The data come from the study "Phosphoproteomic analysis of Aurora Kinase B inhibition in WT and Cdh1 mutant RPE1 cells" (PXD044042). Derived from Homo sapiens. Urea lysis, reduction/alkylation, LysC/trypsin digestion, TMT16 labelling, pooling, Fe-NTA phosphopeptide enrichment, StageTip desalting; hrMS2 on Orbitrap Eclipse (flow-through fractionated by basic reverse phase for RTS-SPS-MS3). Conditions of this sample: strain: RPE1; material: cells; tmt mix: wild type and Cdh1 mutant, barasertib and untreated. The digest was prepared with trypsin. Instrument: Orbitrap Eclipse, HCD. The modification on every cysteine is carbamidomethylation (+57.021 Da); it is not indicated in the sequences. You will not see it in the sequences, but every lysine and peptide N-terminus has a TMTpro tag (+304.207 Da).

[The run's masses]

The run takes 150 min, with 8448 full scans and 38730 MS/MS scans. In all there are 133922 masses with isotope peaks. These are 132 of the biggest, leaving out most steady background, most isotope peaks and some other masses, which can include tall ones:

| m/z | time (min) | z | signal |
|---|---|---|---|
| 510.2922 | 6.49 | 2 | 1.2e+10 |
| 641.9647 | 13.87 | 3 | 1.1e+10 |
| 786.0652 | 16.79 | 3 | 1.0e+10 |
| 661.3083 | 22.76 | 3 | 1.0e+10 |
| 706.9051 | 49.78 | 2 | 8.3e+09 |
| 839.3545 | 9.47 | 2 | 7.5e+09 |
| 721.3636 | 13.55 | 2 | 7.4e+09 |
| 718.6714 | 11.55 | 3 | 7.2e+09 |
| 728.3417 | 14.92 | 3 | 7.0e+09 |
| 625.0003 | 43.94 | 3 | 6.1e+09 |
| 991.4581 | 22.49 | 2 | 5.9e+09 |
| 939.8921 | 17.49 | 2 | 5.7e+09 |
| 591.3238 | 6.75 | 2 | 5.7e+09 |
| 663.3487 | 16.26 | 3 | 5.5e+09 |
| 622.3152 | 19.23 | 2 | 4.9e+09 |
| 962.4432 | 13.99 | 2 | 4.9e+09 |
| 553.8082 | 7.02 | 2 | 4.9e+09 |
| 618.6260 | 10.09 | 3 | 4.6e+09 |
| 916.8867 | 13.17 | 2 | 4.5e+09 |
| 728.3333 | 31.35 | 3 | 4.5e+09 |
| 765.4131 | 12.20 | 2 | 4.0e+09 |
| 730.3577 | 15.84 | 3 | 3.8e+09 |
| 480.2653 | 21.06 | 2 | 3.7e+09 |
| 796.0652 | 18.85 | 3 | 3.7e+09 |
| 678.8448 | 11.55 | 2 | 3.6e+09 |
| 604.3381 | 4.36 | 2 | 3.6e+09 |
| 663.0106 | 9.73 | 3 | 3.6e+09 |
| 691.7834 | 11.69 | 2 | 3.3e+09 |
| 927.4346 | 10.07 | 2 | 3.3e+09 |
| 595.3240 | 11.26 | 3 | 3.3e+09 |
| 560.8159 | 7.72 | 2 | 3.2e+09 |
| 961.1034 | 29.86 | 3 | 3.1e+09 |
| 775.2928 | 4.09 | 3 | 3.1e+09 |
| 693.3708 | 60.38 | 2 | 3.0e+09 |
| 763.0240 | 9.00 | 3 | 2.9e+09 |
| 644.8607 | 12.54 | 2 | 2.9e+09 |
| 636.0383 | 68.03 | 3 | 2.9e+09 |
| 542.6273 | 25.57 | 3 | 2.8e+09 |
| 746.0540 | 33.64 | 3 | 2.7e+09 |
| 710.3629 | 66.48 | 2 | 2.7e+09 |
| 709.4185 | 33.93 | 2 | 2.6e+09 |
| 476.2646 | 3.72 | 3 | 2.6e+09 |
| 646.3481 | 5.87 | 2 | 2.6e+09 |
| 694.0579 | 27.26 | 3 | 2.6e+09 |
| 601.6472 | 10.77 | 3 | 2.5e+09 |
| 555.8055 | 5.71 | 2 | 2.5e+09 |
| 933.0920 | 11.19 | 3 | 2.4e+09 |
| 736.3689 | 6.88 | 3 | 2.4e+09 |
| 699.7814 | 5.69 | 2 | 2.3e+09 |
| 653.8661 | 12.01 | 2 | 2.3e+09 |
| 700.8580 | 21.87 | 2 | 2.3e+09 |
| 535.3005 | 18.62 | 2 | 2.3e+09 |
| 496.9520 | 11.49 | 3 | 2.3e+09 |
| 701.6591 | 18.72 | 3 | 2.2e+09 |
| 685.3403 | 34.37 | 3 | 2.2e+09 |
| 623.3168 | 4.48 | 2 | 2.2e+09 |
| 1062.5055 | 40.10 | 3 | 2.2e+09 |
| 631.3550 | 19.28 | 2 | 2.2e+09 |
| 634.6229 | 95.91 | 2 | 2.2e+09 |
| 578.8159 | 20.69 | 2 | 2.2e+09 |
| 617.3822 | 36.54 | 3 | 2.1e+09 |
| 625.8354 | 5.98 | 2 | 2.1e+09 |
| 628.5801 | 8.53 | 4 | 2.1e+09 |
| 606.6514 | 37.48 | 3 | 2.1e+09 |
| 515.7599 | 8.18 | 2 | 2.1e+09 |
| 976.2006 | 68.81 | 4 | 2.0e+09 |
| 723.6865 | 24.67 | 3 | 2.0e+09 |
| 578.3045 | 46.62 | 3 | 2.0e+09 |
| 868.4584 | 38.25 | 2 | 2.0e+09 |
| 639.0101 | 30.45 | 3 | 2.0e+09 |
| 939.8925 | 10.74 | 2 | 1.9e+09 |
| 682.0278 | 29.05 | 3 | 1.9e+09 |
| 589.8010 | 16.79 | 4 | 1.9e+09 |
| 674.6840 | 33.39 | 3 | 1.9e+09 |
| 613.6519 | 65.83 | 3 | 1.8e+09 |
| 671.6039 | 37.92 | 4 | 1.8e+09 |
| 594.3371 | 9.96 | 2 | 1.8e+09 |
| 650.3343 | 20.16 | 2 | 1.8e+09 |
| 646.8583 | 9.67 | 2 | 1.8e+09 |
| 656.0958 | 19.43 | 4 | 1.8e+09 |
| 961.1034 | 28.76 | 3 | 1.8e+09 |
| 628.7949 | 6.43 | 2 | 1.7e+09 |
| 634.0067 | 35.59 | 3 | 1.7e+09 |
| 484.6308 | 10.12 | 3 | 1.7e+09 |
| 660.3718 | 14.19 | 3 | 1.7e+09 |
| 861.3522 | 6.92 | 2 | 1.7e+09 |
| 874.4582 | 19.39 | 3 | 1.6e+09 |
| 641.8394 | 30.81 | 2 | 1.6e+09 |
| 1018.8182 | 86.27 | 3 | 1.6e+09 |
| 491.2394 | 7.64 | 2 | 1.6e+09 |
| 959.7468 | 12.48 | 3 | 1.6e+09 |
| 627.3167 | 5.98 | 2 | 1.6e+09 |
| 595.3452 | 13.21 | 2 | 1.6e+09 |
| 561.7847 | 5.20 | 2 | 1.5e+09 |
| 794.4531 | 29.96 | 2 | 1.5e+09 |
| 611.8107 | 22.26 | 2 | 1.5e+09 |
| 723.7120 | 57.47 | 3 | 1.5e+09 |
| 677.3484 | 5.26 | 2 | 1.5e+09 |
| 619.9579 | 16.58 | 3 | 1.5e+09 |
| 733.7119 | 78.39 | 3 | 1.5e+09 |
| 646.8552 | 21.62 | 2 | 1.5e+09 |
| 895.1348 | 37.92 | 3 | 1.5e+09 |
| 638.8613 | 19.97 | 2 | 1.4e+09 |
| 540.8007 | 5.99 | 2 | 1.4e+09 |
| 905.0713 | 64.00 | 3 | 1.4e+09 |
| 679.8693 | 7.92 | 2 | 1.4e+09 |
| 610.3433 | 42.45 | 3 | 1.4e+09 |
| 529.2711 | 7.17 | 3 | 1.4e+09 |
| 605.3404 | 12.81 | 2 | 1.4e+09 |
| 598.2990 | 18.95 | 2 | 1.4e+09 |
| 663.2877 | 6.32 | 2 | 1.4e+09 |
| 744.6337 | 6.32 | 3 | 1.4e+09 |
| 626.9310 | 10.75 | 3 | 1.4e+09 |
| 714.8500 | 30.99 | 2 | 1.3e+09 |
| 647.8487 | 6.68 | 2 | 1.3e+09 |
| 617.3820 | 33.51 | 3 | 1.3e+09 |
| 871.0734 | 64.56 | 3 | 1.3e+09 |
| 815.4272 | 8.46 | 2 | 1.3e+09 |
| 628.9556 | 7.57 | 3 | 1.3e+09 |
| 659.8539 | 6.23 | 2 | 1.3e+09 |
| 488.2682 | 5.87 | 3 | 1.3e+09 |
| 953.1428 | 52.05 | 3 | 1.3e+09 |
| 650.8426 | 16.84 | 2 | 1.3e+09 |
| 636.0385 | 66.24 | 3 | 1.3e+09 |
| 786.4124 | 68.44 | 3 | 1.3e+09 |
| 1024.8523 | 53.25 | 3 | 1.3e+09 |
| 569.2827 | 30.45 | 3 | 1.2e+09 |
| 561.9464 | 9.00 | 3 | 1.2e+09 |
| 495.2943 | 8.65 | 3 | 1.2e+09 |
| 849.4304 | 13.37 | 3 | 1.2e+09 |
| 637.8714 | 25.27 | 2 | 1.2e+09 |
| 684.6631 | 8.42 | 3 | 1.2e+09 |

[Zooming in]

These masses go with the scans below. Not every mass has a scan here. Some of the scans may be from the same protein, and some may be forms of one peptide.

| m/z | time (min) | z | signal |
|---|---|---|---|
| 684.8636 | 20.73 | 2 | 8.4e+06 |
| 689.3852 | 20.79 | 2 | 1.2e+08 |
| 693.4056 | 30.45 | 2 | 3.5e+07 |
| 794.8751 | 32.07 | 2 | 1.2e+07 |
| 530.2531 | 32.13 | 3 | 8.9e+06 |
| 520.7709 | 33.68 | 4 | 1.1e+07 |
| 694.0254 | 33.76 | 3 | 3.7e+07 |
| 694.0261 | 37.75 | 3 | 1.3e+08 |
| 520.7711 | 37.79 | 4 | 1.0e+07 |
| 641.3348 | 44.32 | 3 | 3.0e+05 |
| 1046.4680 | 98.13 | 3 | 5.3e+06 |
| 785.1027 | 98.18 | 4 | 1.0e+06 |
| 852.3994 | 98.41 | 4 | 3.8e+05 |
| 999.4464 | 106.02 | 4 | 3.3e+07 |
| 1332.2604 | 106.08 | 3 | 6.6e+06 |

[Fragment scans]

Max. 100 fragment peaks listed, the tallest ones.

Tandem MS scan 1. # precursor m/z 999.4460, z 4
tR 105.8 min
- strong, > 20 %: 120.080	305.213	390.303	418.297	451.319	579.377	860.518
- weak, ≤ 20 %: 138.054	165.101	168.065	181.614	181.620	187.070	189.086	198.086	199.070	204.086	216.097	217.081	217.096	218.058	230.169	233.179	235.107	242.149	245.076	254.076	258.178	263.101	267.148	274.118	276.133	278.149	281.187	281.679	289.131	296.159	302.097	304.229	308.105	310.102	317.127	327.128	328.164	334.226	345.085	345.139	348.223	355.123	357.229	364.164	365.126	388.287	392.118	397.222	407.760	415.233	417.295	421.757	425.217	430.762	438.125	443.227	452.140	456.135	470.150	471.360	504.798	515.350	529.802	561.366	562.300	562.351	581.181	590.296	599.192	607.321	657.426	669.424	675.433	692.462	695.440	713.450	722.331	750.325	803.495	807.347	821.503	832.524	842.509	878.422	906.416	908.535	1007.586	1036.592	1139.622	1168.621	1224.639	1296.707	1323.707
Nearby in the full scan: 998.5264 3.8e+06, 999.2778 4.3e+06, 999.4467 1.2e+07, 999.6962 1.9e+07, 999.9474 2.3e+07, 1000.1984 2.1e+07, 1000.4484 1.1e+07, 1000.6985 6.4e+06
Marked peaks:
451.319,y_1 +K
579.377,y_2 +Q
692.462,y_3 +L
821.503,y_4 +E
908.535,y_5 +S
1036.592,y_6 +Q
418.297,b_1 +L
515.350,b_2 +P
713.450,b_4 +PT
860.518,b_5 +F
1007.586,b_6 +F
1224.639,b_8 +CG
1323.707,b_9 +V
561.366,y_2-H2O
562.351,y_2-NH3
281.679,y_2-NH3^2
675.433,y_3-NH3
803.495,y_4-H2O
695.440,b_4-H2O
842.509,b_5-H2O
390.303,a_1
832.524,a_5
187.070,int GE
189.086,int DT-CO
198.086,int QS-H2O
199.070,int DT-H2O
216.097,int QS
217.081,int DT
218.058,int CG
235.107,int DF-CO
242.149,int LQ
245.076,int DE
263.101,int DF
276.133,int FQ
278.149,int PPT-H2O
296.159,int PPT
302.097,int GED
308.105,int FC
317.127,int CGV
327.128,int QSE-H2O
345.139,int QSE
365.126,int FCG
443.227,int PPTF
590.296,int PPTFF
750.325,int PPTFFC
120.080,immonium F
305.213,tag ion
Leading candidate: LPPTFFCGVCS[Phospho]DTDEDNGNGEDFQSELQK
Reliability: 60%
Alternative assignments: LPPTFFCGVCSDT[Phospho]DEDNGNGEDFQSELQK (30%)
These differ only in where the modification sits.
Protein: E3 SUMO-protein ligase RanBP2 (RANBP2, P49792)

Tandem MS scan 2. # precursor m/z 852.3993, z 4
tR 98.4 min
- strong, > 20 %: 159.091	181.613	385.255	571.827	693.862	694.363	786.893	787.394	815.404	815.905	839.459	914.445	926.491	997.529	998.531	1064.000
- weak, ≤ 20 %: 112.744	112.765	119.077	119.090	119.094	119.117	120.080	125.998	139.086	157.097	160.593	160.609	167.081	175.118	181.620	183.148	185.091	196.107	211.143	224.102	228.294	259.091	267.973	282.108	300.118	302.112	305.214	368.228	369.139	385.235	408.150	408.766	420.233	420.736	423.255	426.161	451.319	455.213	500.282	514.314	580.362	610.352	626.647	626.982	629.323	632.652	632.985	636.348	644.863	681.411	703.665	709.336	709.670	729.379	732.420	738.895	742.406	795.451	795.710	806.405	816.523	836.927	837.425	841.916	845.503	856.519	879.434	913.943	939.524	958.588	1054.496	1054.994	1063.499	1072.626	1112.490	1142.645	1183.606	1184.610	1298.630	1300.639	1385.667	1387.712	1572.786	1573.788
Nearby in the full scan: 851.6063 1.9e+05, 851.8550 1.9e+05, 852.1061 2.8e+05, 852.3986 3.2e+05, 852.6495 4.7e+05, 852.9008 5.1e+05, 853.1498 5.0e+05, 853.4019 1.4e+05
Marked peaks:
175.118,y_1 +R
385.255,y_3 +PL
500.282,y_4 +D
629.323,y_5 +E
742.406,y_6 +L
839.459,y_7 +P
420.233,y_7^2
926.491,y_8 +S
997.529,y_9 +A
1183.606,y_10 +W
1298.630,y_11 +D
1385.667,y_12 +S
816.523,b_4
408.766,b_4^2
514.314,b_7^2 +GPG
1142.645,b_8 +D
571.827,b_8^2
636.348,b_9^2 +E
693.862,b_10^2 +D
729.379,b_11^2 +A
1572.786,b_12 +D
786.893,b_12^2
815.404,b_13^2 +G
879.434,b_15^2 +AG
1112.490,b_19^2
368.228,y_3-NH3
856.519,b_5-NH3
806.405,b_13-H2O^2
841.916,b_14-H2O^2
913.943,b_16-H3PO4^2
1063.499,b_19-H3PO4^2
157.097,int PS-CO
167.081,int PS-H2O
183.148,int PL-CO
185.091,int PS
211.143,int PL
282.108,int PSD-H2O
300.118,int PSD
302.112,int DW
455.213,int PLED
159.091,immonium W
305.214,tag ion
694.363,b_10^2 M+1
787.394,b_12^2 M+1
815.905,b_13^2 M+1
998.531,y_9 M+1
1184.610,y_10 M+1
1573.788,b_12 M+1
Leading candidate: LRLEGPGDEDADGAGS[Phospho]PSDWASPLEDPLR
Reliability: 99%
Protein: TBC1 domain family member 12 (TBC1D12, O60347)
Probable co-eluting peptide: VNVDIINFGEEEVNTEK, charge 3, m/z 853.12; its peaks: y_1 451.319, y_2 580.362, y_3 681.411, b_4 732.420, y_4 795.451, b_5 845.503, b_6 958.588, b_7 1072.626

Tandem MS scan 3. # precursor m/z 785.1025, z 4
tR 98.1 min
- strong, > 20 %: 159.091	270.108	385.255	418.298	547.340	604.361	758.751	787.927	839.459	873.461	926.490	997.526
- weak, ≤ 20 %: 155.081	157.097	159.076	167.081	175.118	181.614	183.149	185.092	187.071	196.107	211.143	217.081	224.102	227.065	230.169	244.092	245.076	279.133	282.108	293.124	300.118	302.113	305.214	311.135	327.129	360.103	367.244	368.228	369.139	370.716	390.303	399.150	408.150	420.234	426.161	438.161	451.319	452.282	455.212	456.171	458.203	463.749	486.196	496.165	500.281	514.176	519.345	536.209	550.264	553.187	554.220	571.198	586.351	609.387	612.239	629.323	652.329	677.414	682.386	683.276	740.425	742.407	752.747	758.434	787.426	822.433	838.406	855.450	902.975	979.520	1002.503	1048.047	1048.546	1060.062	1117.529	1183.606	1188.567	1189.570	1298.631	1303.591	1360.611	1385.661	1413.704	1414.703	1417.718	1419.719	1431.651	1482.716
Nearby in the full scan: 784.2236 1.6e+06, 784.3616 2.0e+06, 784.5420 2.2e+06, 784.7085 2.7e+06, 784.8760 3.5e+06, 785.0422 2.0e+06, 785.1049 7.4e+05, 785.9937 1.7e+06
Compared with scan 2, the neutral mass is about 269.19 Da lighter. Shared peaks include that scan's y_6, y_7, y_7^2, y_8, y_9, y_10, y_11 and y_12. Moved by the same mass: scan 2's b_4 to 547.340 (b_2 here), b_8 to 873.461 (b_6 here), b_12 to 1303.591 (b_10 here).
Marked peaks:
175.118,y_1 +R
385.255,y_3 +PL
500.281,y_4 +D
629.323,y_5 +E
742.407,y_6 +L
839.459,y_7 +P
420.234,y_7^2
926.490,y_8 +S
463.749,y_8^2
997.526,y_9 +A
1183.606,y_10 +W
1298.631,y_11 +D
1385.661,y_12 +S
1482.716,y_13 +P
418.298,b_1 +L
547.340,b_2 +E
604.361,b_3 +G
758.434,b_5 +PG
873.461,b_6 +D
1002.503,b_7 +E
1117.529,b_8 +D
1188.567,b_9 +A
1303.591,b_10 +D
1360.611,b_11 +G
1431.651,b_12 +A
367.244,y_3-H2O
368.228,y_3-NH3
822.433,y_7-NH3
979.520,y_9-H2O
586.351,b_3-H2O
740.425,b_5-H2O
855.450,b_6-H2O
390.303,a_1
519.345,a_2
155.081,int GP
157.097,int PS-CO
159.076,int AS
167.081,int PS-H2O
183.149,int PL-CO
185.092,int PS
187.071,int EG
211.143,int PL
217.081,int DE-CO
227.065,int DE-H2O
244.092,int ADG
245.076,int DE
270.108,int PGD
282.108,int PSD-H2O
300.118,int PSD
302.113,int DW
327.129,int GPGD
360.103,int DED
399.150,int PGDE
455.212,int PLED
486.196,int PSDW
514.176,int PGDED
159.091,immonium W
305.214,tag ion
1189.570,b_9 M+1
Leading candidate: LEGPGDEDADGAGS[Phospho]PSDWASPLEDPLR
Reliability: 98%
Protein: TBC1 domain family member 12 (TBC1D12, O60347)

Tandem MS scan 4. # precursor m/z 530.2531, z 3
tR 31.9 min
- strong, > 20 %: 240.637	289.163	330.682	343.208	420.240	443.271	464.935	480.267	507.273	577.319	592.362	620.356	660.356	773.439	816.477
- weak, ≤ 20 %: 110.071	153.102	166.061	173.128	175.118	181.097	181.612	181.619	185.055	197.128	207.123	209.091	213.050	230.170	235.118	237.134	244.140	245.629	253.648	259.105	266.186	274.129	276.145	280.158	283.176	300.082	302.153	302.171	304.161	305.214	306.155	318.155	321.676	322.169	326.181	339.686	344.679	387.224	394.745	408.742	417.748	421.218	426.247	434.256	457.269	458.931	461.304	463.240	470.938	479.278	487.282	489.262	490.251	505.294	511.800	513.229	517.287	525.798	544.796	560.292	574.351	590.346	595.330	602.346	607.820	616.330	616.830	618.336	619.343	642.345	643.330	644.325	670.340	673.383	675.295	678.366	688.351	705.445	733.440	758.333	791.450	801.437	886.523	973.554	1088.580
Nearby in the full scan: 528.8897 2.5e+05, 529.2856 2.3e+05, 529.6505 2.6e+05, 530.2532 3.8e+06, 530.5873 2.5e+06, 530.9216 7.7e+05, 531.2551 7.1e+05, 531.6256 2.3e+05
Marked peaks:
175.118,y_1 +R
675.295,y_5
420.240,b_1 +D
507.273,b_2 +S
620.356,b_3 +L
733.440,b_4 +I
244.140,y_2-H3PO4
343.208,y_3-H3PO4
480.267,y_4-H3PO4
240.637,y_4-H3PO4^2
577.319,y_5-H3PO4
289.163,y_5-H3PO4^2
758.333,y_6-H3PO4
489.262,b_2-H2O
602.346,b_3-H2O
816.477,b_5-H3PO4
525.798,b_7-H3PO4^2
479.278,a_2
592.362,a_3
705.445,a_4
207.123,int PH-CO
235.118,int PH
237.134,int HV
110.071,immonium H
305.214,tag ion
Leading candidate: DSLIT[Phospho]PHVS[Phospho]R
Reliability: 99%
Protein: E3 SUMO-protein ligase RanBP2 (RANBP2, P49792) (or a close relative)

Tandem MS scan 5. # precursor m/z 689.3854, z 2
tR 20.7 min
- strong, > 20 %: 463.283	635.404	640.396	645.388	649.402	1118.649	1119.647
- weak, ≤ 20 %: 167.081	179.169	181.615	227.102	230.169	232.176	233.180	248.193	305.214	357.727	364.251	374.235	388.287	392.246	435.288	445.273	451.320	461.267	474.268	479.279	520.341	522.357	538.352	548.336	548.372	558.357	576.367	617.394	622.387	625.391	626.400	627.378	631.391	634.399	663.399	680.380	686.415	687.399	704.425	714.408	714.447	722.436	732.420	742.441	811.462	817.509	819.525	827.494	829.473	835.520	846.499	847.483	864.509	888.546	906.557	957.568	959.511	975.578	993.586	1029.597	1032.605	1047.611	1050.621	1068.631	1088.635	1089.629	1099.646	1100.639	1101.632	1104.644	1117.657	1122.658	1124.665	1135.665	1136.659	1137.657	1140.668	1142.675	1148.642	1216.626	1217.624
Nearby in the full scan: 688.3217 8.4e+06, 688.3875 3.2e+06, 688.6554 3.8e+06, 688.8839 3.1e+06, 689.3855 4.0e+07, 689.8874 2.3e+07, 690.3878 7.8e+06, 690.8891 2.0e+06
Marked peaks:
451.320,y_1 +K
538.352,y_2 +S
635.404,y_3 +P
392.246,b_1 +S
463.283,b_2 +A
576.367,b_3 +L
520.341,y_2-H2O
617.394,y_3-H2O
704.425,y_4-H3PO4
817.509,y_5-H3PO4
888.546,y_6-H3PO4
445.273,b_2-H2O
558.357,b_3-H2O
645.388,b_4-H3PO4
742.441,b_5-H3PO4
829.473,b_6-H3PO4
364.251,a_1
435.288,a_2
548.372,a_3
640.396,parent-H3PO4^2
680.380,parent-H2O^2
305.214,tag ion
Leading candidate: SALS[Phospho]PSK
Reliability: 99%
Protein: E3 SUMO-protein ligase RanBP2 (RANBP2, P49792) (or a close relative)

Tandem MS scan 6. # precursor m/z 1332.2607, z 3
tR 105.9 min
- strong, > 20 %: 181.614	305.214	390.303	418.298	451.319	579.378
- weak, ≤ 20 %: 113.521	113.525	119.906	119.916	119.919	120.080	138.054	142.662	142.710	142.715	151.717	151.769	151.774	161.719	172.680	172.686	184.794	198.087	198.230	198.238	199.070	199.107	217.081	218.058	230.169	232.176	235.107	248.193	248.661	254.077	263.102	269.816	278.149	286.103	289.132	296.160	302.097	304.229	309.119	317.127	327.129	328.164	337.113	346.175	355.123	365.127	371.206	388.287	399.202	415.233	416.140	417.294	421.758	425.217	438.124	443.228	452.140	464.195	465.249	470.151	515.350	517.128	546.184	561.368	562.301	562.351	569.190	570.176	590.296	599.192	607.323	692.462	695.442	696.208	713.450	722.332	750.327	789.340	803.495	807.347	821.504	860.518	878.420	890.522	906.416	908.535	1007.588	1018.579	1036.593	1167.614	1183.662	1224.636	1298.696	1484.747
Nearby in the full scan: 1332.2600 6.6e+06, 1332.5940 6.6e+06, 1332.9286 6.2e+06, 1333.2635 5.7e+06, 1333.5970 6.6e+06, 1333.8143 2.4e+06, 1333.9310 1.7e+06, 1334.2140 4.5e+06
Marked peaks:
451.319,y_1 +K
579.378,y_2 +Q
692.462,y_3 +L
821.504,y_4 +E
908.535,y_5 +S
1036.593,y_6 +Q
1183.662,y_7 +F
1298.696,y_8 +D
1484.747,y_10 +GE
418.298,b_1 +L
515.350,b_2 +P
713.450,b_4 +PT
860.518,b_5 +F
1007.588,b_6 +F
1167.614,b_7 +C
1224.636,b_8 +G
561.368,y_2-H2O
562.351,y_2-NH3
803.495,y_4-H2O
890.522,y_5-H2O
1018.579,y_6-H2O
695.442,b_4-H2O
390.303,a_1
199.070,int DT-H2O
199.107,int PT
217.081,int DT
218.058,int CG
235.107,int DF-CO
263.102,int DF
278.149,int PPT-H2O
296.160,int PPT
302.097,int GED
317.127,int CGV
328.164,int PTF-H2O
346.175,int PTF
365.127,int FCG
416.140,int EDNG
443.228,int PPTF
464.195,int FCGV
590.296,int PPTFF
750.327,int PPTFFC
120.080,immonium F
305.214,tag ion
Leading candidate: LPPTFFCGVCS[Phospho]DTDEDNGNGEDFQSELQK
Reliability: 60%
Alternative assignments: LPPTFFCGVCSDT[Phospho]DEDNGNGEDFQSELQK (35%)
These differ only in where the modification sits.
Protein: E3 SUMO-protein ligase RanBP2 (RANBP2, P49792)

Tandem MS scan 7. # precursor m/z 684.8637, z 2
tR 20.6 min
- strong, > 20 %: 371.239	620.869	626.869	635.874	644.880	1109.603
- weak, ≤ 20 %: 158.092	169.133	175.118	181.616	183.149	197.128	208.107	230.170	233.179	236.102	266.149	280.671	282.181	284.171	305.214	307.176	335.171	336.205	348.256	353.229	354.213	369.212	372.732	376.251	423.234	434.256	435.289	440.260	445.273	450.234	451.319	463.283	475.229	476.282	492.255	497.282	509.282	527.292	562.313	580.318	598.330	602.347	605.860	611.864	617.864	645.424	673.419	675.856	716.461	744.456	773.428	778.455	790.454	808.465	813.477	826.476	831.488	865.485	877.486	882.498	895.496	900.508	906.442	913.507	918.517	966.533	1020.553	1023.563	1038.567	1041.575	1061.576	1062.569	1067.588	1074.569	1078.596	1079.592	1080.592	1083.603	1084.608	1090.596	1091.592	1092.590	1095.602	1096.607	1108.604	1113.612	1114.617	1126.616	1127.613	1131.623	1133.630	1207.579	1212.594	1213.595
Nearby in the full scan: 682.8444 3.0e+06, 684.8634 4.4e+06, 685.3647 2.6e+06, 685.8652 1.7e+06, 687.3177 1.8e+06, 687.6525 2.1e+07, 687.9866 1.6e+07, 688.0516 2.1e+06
Marked peaks:
175.118,y_1 +R
371.239,y_3 +PV
906.442,y_8
376.251,b_1 +A
463.283,b_2 +S
673.419,b_4 +PL
744.456,b_5 +A
831.488,b_6 +S
158.092,y_1-NH3
353.229,y_3-H2O
354.213,y_3-NH3
440.260,y_4-H3PO4
527.292,y_5-H3PO4
598.330,y_6-H3PO4
808.465,y_8-H3PO4
895.496,y_9-H3PO4
445.273,b_2-H2O
813.477,b_6-H2O
900.508,b_7-H3PO4
348.256,a_1
435.289,a_2
645.424,a_4
716.461,a_5
635.874,parent-H3PO4^2
675.856,parent-H2O^2
282.181,int PLA
369.212,int SPLA
305.214,tag ion
Leading candidate: ASPLASS[Phospho]PVR
Reliability: 99%
Protein: E3 SUMO-protein ligase RanBP2 (RANBP2, P49792) (or a close relative)

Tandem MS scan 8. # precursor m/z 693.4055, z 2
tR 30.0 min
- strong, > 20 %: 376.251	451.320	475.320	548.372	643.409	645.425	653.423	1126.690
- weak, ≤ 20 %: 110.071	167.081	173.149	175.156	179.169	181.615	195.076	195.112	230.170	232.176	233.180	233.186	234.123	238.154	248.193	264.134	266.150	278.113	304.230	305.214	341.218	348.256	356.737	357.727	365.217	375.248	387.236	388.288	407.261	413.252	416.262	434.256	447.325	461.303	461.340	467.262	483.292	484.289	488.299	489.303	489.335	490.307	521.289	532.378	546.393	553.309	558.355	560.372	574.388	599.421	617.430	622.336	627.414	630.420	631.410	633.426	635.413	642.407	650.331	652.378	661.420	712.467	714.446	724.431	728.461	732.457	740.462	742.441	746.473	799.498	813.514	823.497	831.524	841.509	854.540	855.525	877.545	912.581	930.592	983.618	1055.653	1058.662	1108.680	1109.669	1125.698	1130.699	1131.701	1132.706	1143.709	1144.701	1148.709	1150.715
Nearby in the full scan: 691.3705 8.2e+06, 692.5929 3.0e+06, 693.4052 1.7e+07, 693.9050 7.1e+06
Marked peaks:
451.320,y_1 +K
548.372,y_2 +P
645.425,y_3 +P
376.251,b_1 +A
475.320,b_2 +V
574.388,b_3 +V
627.414,y_3-H2O
714.446,y_4-H3PO4
357.727,y_4-H3PO4^2
813.514,y_5-H3PO4
407.261,y_5-H3PO4^2
912.581,y_6-H3PO4
643.409,b_4-H3PO4
740.462,b_5-H3PO4
348.256,a_1
447.325,a_2
546.393,a_3
195.112,int PP
305.214,tag ion
Leading candidate: AVVS[Phospho]PPK
Reliability: 98%
Protein: E3 SUMO-protein ligase RanBP2 (RANBP2, P49792) (or a close relative)

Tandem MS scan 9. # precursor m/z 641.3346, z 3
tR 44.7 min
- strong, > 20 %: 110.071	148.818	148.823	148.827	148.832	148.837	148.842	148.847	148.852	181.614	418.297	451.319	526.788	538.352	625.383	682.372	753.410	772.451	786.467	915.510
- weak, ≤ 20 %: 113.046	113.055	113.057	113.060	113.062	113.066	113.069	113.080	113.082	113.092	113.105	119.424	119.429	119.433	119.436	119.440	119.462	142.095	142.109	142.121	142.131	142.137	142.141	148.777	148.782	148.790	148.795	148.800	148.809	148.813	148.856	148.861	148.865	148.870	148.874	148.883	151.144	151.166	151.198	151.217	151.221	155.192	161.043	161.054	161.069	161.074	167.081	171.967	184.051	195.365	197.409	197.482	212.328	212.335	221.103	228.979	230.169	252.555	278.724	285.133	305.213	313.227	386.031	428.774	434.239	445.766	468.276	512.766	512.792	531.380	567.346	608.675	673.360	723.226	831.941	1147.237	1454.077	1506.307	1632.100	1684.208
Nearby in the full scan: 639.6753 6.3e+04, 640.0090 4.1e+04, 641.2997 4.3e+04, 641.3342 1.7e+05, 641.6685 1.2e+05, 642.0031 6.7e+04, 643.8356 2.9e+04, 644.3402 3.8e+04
Marked peaks:
451.319,y_1 +K
538.352,y_2 +S
625.383,y_3 +S
772.451,y_4 +F
418.297,b_1 +L
531.380,b_2 +I
786.467,b_5-H3PO4
915.510,b_6-H3PO4
526.788,b_7-H3PO4^2
608.675,parent-H3PO4^3
110.071,immonium H
305.213,tag ion
Leading candidate: LIS[Phospho]GEEHFSSK
Reliability: 99%
Protein: DCN1-like protein 5 (DCUN1D5, Q9BTE7)

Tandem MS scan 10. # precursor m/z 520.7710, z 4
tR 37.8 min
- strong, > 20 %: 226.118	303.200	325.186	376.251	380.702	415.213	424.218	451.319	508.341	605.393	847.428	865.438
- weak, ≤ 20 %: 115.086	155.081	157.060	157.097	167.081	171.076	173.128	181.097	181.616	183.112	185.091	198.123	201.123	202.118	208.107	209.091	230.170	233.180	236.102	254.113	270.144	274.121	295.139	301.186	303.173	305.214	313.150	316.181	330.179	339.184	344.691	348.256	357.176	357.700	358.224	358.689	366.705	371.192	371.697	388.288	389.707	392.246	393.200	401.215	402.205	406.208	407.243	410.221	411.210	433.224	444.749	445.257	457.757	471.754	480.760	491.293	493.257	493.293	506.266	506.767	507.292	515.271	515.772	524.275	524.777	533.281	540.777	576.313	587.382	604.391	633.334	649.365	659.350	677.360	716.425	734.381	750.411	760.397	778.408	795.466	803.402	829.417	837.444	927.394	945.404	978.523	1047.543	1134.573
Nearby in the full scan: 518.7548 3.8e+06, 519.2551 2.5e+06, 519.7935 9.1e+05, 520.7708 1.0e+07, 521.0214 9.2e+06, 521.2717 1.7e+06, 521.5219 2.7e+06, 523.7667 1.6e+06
Marked peaks:
451.319,y_1 +K
508.341,y_2 +G
605.393,y_3 +P
303.200,y_3^2
376.251,b_1 +A
507.292,b_2 +M
587.382,y_3-H2O
716.425,y_4-NH3
407.243,y_5-NH3^2
576.313,b_3-H3PO4
677.360,b_4-H3PO4
778.408,b_5-H3PO4
865.438,b_6-H3PO4
945.404,b_6-H2O
978.523,b_7-H3PO4
348.256,a_1
155.081,int PG
157.097,int SP-CO
167.081,int SP-H2O
173.128,int SI-CO
183.112,int SI-H2O
185.091,int SP
198.123,int PQ-CO
201.123,int SI
226.118,int PQ
295.139,int SPQ-H2O
313.150,int SPQ
305.214,tag ion
Leading candidate: AMS[Phospho]TTSISSPQPGK
Reliability: 85%
Alternative assignments: AMST[Phospho]TSISSPQPGK (15%)
These differ only in where the modification sits.
Protein: Drebrin-like protein (DBNL, Q9UJU6)

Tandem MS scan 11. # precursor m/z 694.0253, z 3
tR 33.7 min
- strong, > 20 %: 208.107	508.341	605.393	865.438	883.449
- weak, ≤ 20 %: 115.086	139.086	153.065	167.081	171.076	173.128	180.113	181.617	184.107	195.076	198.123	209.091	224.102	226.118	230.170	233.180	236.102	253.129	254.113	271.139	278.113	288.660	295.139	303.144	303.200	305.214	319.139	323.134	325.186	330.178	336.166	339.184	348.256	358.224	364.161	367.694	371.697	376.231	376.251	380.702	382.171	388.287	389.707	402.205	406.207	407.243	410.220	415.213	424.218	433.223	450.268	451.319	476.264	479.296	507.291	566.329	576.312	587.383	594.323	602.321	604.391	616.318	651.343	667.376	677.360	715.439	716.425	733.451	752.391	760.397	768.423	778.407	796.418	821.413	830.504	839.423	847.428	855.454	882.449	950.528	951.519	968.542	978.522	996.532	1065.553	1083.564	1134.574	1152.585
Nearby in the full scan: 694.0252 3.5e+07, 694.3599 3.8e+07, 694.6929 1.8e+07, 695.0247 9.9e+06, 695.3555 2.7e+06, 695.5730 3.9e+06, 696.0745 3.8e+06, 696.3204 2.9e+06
Same neutral mass as scan 10, in a different charge state, but 4 min earlier. A modification may sit on another residue here, which would move the fragments between the two sites. The peaks in common include that scan's b_1, b_2, y_1, y_2, y_3 and y_3^2.
Marked peaks:
451.319,y_1 +K
508.341,y_2 +G
605.393,y_3 +P
303.200,y_3^2
733.451,y_4 +Q
830.504,y_5 +P
376.251,b_1 +A
507.291,b_2 +M
594.323,b_3 +S
796.418,b_5 +TT
883.449,b_6 +S
996.532,b_7 +I
1083.564,b_8 +S
587.383,y_3-H2O
715.439,y_4-H2O
716.425,y_4-NH3
407.243,y_5-NH3^2
450.268,y_6-H3PO4^2
576.312,b_3-H2O
677.360,b_4-H2O
778.407,b_5-H2O
865.438,b_6-H2O
978.522,b_7-H2O
1065.553,b_8-H2O
1152.585,b_9-H3PO4
348.256,a_1
479.296,a_2
566.329,a_3
768.423,a_5
855.454,a_6
968.542,a_7
198.123,int PQ-CO
226.118,int PQ
305.214,tag ion
Leading candidate: AMSTTSISS[Phospho]PQPGK
Reliability: 98%
Protein: Drebrin-like protein (DBNL, Q9UJU6)

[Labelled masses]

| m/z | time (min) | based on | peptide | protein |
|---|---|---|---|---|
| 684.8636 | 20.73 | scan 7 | ASPLASS[Phospho]PVR | RANBP2 (or a close relative) |
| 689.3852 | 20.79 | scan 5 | SALS[Phospho]PSK | RANBP2 (or a close relative) |
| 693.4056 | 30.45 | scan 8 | AVVS[Phospho]PPK | RANBP2 (or a close relative) |
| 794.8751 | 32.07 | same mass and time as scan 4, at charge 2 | DSLIT[Phospho]PHVS[Phospho]R | RANBP2 (or a close relative) |
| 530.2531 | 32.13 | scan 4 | DSLIT[Phospho]PHVS[Phospho]R | RANBP2 (or a close relative) |
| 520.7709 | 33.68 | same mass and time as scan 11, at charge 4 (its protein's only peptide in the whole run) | AMSTTSISS[Phospho]PQPGK | DBNL (rests on one peptide) |
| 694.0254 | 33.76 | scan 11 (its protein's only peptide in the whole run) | AMSTTSISS[Phospho]PQPGK | DBNL (rests on one peptide) |
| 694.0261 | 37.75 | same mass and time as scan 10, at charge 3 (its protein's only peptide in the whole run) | AMS[Phospho]TTSISSPQPGK (site uncertain) | DBNL (rests on one peptide) |
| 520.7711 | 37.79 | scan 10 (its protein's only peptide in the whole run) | AMS[Phospho]TTSISSPQPGK (site uncertain) | DBNL (rests on one peptide) |
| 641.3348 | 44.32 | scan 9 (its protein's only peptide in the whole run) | LIS[Phospho]GEEHFSSK | DCUN1D5 (rests on one peptide) |
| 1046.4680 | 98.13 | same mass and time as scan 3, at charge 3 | LEGPGDEDADGAGS[Phospho]PSDWASPLEDPLR | TBC1D12 |
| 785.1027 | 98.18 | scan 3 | LEGPGDEDADGAGS[Phospho]PSDWASPLEDPLR | TBC1D12 |
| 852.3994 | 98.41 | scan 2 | LRLEGPGDEDADGAGS[Phospho]PSDWASPLEDPLR | TBC1D12 |
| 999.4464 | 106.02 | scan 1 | LPPTFFCGVCS[Phospho]DTDEDNGNGEDFQSELQK (site uncertain) | RANBP2 |
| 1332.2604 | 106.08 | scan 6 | LPPTFFCGVCS[Phospho]DTDEDNGNGEDFQSELQK (site uncertain) | RANBP2 |

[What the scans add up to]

- Scans 1, 4, 5, 6, 7 and 8: 5 peptides of E3 SUMO-protein ligase RanBP2 (RANBP2, P49792). These scans cover residues 2245-2254, 2273-2279, 2446-2455, 2507-2513 and 2731-2759 of its 3224 residues. 4 of the peptides could also come from a close relative.
- Scans 2 and 3: 2 peptides of TBC1 domain family member 12 (TBC1D12, O60347). These scans cover residues 172-200 of its 775 residues.